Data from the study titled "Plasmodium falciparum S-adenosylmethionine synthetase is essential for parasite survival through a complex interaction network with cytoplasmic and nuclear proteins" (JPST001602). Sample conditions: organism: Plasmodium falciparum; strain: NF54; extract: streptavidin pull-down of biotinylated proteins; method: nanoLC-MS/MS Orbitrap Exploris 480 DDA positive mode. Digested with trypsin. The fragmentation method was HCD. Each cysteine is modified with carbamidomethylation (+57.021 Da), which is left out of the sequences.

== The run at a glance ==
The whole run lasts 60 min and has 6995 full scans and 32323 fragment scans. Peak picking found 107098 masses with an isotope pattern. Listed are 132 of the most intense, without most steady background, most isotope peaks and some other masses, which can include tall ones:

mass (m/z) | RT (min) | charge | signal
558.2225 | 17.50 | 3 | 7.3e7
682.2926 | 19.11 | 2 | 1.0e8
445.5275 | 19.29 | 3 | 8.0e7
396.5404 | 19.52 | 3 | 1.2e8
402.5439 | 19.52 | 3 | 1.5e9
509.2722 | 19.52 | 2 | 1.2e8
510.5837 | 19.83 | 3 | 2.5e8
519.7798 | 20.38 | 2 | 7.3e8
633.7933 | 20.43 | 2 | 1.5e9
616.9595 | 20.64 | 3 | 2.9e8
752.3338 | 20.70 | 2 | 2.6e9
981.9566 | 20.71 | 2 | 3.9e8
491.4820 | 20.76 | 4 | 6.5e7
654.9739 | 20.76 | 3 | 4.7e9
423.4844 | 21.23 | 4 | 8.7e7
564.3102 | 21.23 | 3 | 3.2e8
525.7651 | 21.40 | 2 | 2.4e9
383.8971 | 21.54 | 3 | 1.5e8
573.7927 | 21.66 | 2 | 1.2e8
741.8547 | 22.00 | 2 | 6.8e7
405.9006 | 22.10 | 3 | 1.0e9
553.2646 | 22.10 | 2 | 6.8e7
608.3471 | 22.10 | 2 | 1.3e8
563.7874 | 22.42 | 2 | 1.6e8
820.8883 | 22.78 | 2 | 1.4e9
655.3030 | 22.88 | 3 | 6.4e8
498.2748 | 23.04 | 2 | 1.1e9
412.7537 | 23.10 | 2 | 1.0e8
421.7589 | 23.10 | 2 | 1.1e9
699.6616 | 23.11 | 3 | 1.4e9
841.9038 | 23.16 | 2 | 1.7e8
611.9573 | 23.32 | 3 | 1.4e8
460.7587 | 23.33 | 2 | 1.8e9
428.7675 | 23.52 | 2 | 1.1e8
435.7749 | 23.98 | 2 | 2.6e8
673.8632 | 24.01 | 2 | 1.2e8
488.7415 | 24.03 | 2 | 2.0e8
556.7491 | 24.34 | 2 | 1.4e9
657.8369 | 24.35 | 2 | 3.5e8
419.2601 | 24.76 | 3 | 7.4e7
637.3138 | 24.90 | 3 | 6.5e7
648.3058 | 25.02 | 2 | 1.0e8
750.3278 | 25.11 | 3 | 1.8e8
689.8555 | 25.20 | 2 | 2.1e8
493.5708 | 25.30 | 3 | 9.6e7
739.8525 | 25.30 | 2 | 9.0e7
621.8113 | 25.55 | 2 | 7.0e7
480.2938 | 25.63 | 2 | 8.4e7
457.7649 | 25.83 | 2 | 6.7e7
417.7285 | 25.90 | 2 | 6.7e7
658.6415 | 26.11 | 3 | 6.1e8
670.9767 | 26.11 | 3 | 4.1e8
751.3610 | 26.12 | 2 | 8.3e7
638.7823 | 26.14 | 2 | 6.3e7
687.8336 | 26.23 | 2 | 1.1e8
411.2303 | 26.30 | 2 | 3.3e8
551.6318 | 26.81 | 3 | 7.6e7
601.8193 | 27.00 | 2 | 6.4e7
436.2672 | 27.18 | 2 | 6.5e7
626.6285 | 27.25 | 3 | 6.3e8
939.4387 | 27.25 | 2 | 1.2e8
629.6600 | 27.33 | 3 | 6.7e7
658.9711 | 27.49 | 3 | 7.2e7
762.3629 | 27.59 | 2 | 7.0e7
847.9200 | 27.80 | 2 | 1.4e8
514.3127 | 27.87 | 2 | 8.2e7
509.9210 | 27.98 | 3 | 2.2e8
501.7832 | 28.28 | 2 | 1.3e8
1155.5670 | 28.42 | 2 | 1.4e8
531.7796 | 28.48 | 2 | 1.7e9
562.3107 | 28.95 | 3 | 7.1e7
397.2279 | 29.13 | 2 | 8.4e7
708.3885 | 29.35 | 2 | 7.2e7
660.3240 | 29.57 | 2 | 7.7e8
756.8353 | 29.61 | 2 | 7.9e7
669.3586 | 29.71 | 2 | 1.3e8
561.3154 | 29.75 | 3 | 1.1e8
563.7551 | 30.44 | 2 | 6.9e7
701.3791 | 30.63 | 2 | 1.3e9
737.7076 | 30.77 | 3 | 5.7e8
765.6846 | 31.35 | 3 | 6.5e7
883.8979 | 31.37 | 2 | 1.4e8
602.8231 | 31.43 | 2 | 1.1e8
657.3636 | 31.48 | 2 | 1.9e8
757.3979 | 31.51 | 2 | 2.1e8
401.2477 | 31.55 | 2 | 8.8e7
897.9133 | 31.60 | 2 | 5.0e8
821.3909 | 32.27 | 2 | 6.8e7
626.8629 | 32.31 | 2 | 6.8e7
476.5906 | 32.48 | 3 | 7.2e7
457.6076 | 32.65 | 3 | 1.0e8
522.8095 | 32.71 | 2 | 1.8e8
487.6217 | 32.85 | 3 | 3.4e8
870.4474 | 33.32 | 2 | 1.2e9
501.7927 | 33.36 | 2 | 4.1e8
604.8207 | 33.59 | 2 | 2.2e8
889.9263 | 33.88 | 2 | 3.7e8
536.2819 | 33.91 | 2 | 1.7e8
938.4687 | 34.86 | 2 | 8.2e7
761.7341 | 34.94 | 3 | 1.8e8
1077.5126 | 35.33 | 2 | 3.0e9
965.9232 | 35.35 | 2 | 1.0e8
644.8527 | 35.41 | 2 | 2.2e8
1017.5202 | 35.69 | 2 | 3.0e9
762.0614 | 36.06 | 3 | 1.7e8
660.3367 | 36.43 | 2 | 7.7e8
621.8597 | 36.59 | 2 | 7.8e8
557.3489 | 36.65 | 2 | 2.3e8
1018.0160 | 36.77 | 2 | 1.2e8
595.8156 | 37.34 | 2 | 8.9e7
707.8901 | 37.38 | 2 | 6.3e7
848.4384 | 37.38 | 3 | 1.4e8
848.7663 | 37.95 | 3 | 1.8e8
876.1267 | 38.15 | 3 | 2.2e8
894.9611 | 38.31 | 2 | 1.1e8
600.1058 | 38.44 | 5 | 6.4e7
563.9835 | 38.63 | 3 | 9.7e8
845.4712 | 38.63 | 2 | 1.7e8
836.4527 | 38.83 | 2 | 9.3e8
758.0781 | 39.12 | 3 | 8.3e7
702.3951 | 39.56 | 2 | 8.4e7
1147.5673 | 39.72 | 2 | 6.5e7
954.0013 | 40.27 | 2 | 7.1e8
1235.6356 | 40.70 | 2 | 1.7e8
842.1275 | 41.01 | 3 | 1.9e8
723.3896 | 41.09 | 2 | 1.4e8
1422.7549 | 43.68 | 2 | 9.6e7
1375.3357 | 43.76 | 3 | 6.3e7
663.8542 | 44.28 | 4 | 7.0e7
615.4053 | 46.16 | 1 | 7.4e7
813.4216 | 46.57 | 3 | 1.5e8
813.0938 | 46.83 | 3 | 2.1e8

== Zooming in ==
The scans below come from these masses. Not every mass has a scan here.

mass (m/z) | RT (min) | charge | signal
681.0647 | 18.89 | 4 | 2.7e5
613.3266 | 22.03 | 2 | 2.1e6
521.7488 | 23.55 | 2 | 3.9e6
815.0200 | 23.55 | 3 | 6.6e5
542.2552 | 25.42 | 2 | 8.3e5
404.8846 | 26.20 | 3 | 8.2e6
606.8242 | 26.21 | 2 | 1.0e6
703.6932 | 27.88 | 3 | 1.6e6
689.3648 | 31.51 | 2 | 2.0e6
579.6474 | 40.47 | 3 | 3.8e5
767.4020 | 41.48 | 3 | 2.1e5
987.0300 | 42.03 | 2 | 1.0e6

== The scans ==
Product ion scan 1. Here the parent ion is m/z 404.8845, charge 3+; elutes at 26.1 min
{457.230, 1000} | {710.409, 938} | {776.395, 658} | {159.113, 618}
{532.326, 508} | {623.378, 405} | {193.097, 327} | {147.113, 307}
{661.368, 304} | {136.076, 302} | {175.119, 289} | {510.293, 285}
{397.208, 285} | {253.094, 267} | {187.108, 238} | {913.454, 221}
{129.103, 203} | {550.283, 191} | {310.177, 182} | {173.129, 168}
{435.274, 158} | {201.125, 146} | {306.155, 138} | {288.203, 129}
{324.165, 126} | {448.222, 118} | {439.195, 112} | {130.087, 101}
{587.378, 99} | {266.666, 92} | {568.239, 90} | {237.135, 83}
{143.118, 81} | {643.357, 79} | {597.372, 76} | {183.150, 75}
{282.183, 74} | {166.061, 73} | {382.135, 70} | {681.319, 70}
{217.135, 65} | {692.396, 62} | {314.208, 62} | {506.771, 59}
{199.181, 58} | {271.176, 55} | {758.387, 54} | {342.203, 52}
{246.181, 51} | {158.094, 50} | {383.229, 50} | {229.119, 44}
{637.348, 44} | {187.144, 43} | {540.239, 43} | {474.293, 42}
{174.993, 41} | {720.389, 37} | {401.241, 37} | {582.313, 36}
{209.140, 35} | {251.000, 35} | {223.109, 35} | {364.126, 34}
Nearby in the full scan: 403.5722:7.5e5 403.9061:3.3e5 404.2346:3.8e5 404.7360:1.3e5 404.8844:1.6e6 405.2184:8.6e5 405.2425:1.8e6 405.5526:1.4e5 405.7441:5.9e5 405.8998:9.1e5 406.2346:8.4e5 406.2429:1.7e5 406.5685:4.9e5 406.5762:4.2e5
Likeliest peptide: LSVHDEPFLR (99%)
What each peak is:
457.230	y7²⁺
776.395	y6
532.326	y4
661.368	y5
175.119	y1
253.094	int HD
913.454	y7
550.283	y9²⁺
173.129	a2
435.274	y3
201.125	b2
306.155	int SVH-H2O
288.203	y2
324.165	int SVH
448.222	y7-H2O²⁺
439.195	int SVHD
266.666	y4²⁺
237.135	int VH
643.357	y5-H2O
282.183	b3-H2O
382.135	int HDE
681.319	b6
506.771	y8²⁺
271.176	y2-NH3
758.387	y6-H2O
158.094	y1-NH3
209.140	int VH-CO
364.126	int HDE-H2O
Likely interfering peptide: VSLLSYK/2 at m/z 405.24, with y1 147.113, b2 187.108, y2 310.177, y3 397.208, y4 510.293, y5 623.378, y6 710.409

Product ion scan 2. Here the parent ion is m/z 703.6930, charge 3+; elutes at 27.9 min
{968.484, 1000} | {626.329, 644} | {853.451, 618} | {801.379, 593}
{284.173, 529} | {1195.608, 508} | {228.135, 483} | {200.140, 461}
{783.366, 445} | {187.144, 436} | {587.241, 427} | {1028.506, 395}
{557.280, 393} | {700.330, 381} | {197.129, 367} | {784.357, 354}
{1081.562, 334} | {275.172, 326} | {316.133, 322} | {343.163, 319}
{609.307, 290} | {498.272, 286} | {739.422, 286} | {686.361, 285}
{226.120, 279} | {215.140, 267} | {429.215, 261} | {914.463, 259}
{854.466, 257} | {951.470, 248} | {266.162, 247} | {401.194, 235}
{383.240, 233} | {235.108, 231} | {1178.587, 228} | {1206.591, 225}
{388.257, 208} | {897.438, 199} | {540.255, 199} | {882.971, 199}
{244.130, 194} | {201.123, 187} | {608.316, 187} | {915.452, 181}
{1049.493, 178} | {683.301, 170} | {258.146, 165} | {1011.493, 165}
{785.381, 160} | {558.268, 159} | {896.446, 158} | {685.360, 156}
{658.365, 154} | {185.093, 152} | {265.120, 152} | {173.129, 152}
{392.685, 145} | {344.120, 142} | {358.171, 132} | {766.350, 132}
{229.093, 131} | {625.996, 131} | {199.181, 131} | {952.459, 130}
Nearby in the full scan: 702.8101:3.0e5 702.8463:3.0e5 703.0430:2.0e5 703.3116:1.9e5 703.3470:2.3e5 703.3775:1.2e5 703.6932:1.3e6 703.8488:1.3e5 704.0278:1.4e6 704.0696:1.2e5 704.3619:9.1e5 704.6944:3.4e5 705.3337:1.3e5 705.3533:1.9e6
Likeliest peptide: DKNNDITINLDNIQDVHK (99%)
What each peak is:
968.484	y8
626.329	y5
853.451	y7
801.379	b7
284.173	y2
1195.608	y10
228.135	int IN
200.140	int IN-CO
783.366	b7-H2O
187.144	int IT-CO
587.241	b5
1028.506	b9
700.330	b6
197.129	int IT-H2O
784.357	b7-NH3
1081.562	y9
343.163	int NDI
609.307	y5-NH3
498.272	y4
739.422	y6
226.120	b2-H2O
215.140	int IT
914.463	b8
951.470	y8-NH3
266.162	y2-H2O
401.194	b7²⁺
383.240	y3
1178.587	y10-NH3
897.438	b8-NH3
244.130	b2
608.316	y5-H2O
683.301	b6-NH3
1011.493	b9-NH3
896.446	b8-H2O
344.120	int NND
358.171	b3
229.093	int NN

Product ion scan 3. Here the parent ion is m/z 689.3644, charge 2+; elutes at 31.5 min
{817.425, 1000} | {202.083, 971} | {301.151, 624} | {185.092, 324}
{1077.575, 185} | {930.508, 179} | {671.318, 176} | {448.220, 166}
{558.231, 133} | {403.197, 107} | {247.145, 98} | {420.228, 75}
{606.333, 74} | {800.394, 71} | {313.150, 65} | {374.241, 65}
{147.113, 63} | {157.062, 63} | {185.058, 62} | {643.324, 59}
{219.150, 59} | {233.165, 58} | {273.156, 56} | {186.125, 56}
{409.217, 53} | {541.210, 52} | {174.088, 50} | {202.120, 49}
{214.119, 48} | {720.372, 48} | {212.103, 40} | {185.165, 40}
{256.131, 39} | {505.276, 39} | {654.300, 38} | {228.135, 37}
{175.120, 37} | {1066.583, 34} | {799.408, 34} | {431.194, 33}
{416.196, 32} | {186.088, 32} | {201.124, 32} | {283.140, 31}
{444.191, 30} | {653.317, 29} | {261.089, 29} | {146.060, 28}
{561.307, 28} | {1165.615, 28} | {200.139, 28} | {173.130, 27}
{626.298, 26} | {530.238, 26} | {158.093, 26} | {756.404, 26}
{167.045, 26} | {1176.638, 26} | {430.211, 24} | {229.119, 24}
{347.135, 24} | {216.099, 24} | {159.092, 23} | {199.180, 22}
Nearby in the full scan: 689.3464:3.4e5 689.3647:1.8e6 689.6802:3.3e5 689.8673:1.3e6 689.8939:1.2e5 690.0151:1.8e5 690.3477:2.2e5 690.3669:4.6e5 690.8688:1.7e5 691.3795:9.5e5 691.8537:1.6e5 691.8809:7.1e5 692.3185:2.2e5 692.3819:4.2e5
Likeliest peptide: SNVFIPNTMNIK (99%)
What each peak is:
817.425	y7
202.083	b2
301.151	b3
1077.575	y9
930.508	y8
671.318	int PNTMNI
448.220	b4
558.231	int PNTMN
247.145	int VF
420.228	a4
606.333	y5
800.394	y7-NH3
313.150	int PNT
374.241	y3
147.113	y1
185.058	b2-NH3
219.150	int VF-CO
273.156	a3
186.125	int NV-CO
409.217	y7²⁺
174.088	a2
214.119	int NV
720.372	y6
212.103	int PN
505.276	y4
228.135	int NI
799.408	y7-H2O
431.194	b4-NH3
283.140	b3-H2O
444.191	int PNTM
561.307	b5
200.139	int NI-CO
1176.638	y10
430.211	b4-H2O
216.099	int NT

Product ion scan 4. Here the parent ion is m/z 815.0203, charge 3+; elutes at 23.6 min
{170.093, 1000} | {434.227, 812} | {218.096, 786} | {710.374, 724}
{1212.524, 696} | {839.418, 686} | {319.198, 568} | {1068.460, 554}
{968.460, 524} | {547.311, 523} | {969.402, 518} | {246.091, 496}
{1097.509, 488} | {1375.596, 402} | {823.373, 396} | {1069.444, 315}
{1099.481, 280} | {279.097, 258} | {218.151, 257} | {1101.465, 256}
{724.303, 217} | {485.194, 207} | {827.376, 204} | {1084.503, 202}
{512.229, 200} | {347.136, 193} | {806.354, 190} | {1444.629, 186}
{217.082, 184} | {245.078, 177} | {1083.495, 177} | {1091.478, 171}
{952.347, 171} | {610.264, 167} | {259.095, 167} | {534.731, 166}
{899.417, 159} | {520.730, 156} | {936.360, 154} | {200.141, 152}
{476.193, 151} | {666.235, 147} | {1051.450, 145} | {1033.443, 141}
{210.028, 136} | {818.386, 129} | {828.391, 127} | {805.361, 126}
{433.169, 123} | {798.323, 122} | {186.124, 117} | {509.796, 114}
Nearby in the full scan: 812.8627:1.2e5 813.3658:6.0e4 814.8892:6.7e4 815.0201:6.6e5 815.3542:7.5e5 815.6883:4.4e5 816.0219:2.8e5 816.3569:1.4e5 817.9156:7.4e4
Likeliest peptide: NMTQNHENVYDEEEYIDTAK (99%)
What each peak is:
434.227	y4
218.096	a2
710.374	y6
1212.524	y10
839.418	y7
319.198	y3
1068.460	b9
968.460	y8
547.311	y5
246.091	b2
1097.509	y9
1375.596	y11
1099.481	y18²⁺
279.097	int YD
218.151	y2
485.194	b8²⁺
347.136	b3
217.082	int DT
245.078	int DE
259.095	int EE
534.731	b9²⁺
200.141	y2-H2O
476.193	b8-H2O²⁺

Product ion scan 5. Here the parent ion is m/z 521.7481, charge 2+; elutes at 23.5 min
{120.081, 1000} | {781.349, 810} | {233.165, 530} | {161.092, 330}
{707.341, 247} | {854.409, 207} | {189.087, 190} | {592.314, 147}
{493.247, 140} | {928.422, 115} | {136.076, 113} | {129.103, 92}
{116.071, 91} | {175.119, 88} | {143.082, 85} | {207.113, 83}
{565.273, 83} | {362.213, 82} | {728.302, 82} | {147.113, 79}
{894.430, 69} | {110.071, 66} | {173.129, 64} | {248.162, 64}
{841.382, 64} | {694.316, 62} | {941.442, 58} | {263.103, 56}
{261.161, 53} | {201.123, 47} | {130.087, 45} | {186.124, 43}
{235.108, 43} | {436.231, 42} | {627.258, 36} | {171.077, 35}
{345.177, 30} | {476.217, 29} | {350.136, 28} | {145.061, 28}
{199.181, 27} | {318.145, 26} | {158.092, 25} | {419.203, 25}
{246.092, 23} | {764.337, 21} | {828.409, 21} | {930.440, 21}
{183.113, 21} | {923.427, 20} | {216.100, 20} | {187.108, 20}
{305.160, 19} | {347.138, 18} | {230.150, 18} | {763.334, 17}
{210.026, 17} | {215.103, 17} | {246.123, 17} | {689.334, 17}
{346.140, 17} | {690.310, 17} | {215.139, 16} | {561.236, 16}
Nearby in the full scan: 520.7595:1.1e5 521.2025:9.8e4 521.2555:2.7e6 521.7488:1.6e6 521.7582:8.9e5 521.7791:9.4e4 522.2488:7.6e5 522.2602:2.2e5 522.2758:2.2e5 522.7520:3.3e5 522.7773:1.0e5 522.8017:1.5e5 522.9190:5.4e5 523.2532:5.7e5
Likeliest peptide: TSFDVMNTK (99%)
What each peak is:
120.081	immonium F
161.092	a2
707.341	y6
854.409	y7
189.087	b2
592.314	y5
493.247	y4
129.103	y1-H2O
207.113	int SF-CO
147.113	y1
248.162	y2
941.442	y8
263.103	int FD
130.087	y1-NH3
235.108	int SF
171.077	b2-H2O
345.177	y3-NH3
476.217	y4-NH3
350.136	int SFD
318.145	b3-H2O
246.092	int MN
923.427	y8-H2O
216.100	int NT
187.108	int DV-CO
347.138	int MNT
230.150	y2-H2O
215.103	int DV
689.334	y6-H2O
690.310	y6-NH3
Likely interfering peptide: FISEENFR/2 at m/z 521.25, with y1 175.119, b2 261.161, y3 436.231, y4 565.273, y5 694.316, y6 781.349, y7 894.430

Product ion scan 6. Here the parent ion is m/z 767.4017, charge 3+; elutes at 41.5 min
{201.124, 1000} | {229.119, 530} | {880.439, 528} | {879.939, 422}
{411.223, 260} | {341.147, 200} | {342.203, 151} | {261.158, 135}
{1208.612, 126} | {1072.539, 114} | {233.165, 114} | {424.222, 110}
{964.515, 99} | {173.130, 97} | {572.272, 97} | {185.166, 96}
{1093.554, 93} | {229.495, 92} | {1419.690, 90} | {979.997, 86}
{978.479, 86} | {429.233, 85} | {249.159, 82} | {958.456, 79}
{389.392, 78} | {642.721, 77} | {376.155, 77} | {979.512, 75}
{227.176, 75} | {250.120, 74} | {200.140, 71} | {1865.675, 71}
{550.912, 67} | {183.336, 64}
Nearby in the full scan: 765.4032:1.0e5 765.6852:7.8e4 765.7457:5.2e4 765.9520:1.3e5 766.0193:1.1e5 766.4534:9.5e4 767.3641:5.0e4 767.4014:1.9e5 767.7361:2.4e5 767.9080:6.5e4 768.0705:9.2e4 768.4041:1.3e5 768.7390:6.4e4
Likeliest peptide: DILSLPENPLHLYELENYK (90%)
What each peak is:
201.124	a2
229.119	b2
880.439	y14²⁺+i
879.939	y14²⁺
411.223	b4-H2O
341.147	int PEN
342.203	b3
424.222	y3
979.997	y16²⁺
429.233	b4
958.456	y7
979.512	b9
227.176	int IL

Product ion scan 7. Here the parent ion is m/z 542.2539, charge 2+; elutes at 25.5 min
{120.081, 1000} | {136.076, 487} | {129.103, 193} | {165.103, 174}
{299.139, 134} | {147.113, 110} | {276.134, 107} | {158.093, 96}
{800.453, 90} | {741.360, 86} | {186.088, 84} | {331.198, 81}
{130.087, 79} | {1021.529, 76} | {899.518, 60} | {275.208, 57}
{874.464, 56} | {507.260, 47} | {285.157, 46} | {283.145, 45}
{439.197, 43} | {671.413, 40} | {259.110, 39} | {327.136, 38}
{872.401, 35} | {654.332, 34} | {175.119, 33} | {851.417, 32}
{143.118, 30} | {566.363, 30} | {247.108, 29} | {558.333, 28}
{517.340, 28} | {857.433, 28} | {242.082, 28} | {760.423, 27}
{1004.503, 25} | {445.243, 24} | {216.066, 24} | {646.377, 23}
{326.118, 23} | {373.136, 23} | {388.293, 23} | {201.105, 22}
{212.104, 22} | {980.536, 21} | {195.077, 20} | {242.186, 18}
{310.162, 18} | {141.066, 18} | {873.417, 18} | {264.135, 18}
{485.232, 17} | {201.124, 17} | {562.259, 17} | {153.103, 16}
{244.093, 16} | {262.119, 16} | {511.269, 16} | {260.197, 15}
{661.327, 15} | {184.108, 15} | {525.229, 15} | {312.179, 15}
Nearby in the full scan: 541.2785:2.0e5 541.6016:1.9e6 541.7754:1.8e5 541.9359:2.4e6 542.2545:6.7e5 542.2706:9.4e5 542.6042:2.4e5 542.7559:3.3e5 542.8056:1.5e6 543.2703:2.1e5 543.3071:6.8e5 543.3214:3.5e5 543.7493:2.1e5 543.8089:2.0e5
Likeliest peptide: NPMSFSCIK (99%)
What each peak is:
120.081	immonium F
129.103	y1-H2O
147.113	y1
741.360	y6
130.087	y1-NH3
507.260	y4
872.401	y7
654.332	y5
326.118	b3-NH3
212.104	b2
195.077	b2-NH3
242.186	y2-H2O
485.232	y8²⁺
260.197	y2
184.108	a2
Likely interfering peptide: NAVELLNPSK/2 at m/z 542.80, with b2 186.088, b3 285.157, y3 331.198, y4 445.243, y6 671.413, y7 800.453, y8 899.518

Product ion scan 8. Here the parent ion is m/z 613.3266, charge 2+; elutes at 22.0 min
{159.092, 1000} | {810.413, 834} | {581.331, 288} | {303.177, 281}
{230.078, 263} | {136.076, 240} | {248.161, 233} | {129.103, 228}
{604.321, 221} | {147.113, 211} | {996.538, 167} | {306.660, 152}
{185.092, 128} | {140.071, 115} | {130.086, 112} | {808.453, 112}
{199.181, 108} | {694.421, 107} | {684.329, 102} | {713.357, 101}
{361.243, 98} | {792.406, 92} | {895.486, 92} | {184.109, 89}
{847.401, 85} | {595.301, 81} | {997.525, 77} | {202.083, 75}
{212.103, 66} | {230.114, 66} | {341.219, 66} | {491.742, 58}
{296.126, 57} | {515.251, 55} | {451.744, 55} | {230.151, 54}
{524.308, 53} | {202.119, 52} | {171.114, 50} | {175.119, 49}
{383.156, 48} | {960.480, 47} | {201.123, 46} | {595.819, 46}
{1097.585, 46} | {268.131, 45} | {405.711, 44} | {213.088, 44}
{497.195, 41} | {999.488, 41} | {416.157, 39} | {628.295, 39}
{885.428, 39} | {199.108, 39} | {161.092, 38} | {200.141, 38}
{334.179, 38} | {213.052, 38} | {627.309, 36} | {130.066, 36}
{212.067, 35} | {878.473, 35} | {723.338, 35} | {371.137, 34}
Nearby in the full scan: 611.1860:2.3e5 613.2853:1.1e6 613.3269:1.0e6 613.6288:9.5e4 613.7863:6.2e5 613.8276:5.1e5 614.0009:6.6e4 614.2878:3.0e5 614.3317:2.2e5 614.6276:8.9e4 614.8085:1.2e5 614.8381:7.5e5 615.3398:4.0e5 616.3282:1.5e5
Likeliest peptide: QTTSNIGYLTK (99%)
What each peak is:
581.331	y5
136.076	immonium Y
248.161	y2
129.103	y1-H2O
604.321	prec-H2O²⁺
147.113	y1
996.538	y9
130.086	y1-NH3
808.453	y7
684.329	b7-H2O
361.243	y3
895.486	y8
847.401	b8-H2O
212.103	b2-H2O
230.114	b2
230.151	y2-H2O
524.308	y4
202.119	a2
960.480	b9-H2O
1097.585	y10
213.088	b2-NH3
628.295	b6-NH3
334.179	int IGY
627.309	b6-H2O

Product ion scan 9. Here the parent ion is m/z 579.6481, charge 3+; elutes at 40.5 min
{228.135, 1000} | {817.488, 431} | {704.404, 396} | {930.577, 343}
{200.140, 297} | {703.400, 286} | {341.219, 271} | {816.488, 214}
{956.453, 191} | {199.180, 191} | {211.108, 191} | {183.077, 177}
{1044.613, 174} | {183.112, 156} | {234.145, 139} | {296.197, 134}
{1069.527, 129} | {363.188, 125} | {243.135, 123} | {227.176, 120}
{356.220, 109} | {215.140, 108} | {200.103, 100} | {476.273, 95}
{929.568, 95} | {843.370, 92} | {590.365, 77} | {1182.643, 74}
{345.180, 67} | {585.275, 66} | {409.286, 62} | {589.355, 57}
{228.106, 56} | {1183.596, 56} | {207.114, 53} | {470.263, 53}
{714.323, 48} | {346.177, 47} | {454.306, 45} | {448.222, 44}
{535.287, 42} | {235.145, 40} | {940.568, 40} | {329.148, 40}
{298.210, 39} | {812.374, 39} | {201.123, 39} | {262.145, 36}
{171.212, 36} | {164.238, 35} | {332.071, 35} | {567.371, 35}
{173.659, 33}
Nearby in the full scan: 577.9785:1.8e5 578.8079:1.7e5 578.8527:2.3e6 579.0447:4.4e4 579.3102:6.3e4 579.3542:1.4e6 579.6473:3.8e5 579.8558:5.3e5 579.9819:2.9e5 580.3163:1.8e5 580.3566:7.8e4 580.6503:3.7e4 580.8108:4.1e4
Likeliest peptide: AQELLLILEEHWDK (90%)
What each peak is:
956.453	y7
183.077	b2-NH3
1069.527	y8
200.103	b2
843.370	y6
585.275	y4
714.323	y5
448.222	y3
329.148	b3
Likely interfering peptide: LNIINLLESK/2 at m/z 578.85, with b2 228.135, y2 234.145, b3 341.219, y3 363.188, b4 454.306, y4 476.273, y5 589.355, y6 703.400, y7 816.488, y8 929.568

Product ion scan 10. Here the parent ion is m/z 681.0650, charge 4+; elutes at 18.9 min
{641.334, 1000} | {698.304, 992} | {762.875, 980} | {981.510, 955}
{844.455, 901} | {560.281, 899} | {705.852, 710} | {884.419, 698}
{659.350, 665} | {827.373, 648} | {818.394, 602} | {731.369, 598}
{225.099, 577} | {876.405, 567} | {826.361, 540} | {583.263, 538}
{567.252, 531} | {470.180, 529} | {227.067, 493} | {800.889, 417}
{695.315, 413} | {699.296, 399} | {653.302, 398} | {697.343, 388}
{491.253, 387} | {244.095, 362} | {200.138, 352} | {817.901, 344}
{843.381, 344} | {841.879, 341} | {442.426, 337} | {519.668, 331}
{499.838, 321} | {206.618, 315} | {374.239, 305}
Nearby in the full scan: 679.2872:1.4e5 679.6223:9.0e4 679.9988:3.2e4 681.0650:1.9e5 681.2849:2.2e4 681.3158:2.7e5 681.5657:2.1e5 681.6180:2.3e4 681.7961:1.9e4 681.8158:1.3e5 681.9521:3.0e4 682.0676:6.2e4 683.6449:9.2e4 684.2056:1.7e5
Likeliest peptide: MNSHIDQQDQNESNVHLNNENIK (99%)
What each peak is:
641.334	y11²⁺
698.304	b6
762.875	y13²⁺
981.510	y8
844.455	y7
705.852	y12²⁺
884.419	y15²⁺
818.394	y14-NH3²⁺
731.369	y6
225.099	int SH
826.361	b7
583.263	b5
470.180	b4
697.343	y12-NH3²⁺
491.253	y8²⁺
244.095	int DQ
817.901	y14-H2O²⁺
374.239	y3

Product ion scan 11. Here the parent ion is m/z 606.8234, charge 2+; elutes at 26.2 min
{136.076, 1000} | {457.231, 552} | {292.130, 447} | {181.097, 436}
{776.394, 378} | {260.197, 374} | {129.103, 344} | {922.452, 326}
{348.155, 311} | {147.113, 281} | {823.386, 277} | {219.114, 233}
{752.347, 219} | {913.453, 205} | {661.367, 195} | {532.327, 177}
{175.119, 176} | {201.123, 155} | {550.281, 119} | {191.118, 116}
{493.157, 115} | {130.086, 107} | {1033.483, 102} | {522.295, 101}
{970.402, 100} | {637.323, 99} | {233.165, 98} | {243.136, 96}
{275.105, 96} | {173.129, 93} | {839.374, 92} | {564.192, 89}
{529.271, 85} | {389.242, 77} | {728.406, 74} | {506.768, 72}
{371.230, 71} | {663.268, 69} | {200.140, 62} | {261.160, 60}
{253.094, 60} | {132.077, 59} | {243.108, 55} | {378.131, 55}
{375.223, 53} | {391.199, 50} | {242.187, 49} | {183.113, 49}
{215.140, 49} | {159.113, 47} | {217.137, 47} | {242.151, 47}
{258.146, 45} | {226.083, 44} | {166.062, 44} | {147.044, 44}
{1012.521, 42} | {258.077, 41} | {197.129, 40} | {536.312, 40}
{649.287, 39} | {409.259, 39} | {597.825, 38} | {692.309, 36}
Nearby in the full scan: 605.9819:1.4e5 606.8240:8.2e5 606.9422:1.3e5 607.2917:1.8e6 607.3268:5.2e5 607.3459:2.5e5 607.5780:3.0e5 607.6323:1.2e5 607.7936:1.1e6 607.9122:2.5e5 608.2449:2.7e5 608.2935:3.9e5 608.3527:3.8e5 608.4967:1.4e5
The same neutral mass as scan 1, at another charge and at about the same time. Recurring here: that scan's y1, y4, y5, y6, y7, y7²⁺, y8²⁺ and y9²⁺.
Likeliest peptide: LSVHDEPFLR (99%)
What each peak is:
457.231	y7²⁺
776.394	y6
913.453	y7
661.367	y5
532.327	y4
175.119	y1
201.123	b2
550.281	y9²⁺
173.129	a2
506.768	y8²⁺
183.113	b2-H2O
1012.521	y8
Likely interfering peptide: YQVANDFDIK/2 at m/z 606.80, with y1 147.113, y2 260.197, b2 292.130, y3 375.223, b3 391.199, y4 522.295, y5 637.323

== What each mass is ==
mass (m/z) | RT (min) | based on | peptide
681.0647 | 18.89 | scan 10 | MNSHIDQQDQNESNVHLNNENIK
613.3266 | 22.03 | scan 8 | QTTSNIGYLTK
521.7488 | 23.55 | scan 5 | TSFDVMNTK
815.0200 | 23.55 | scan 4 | NMTQNHENVYDEEEYIDTAK
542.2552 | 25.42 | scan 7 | NPMSFSCIK
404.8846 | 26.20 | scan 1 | LSVHDEPFLR
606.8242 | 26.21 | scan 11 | LSVHDEPFLR
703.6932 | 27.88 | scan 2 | DKNNDITINLDNIQDVHK
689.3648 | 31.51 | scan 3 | SNVFIPNTMNIK
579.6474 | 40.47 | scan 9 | AQELLLILEEHWDK
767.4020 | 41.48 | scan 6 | DILSLPENPLHLYELENYK
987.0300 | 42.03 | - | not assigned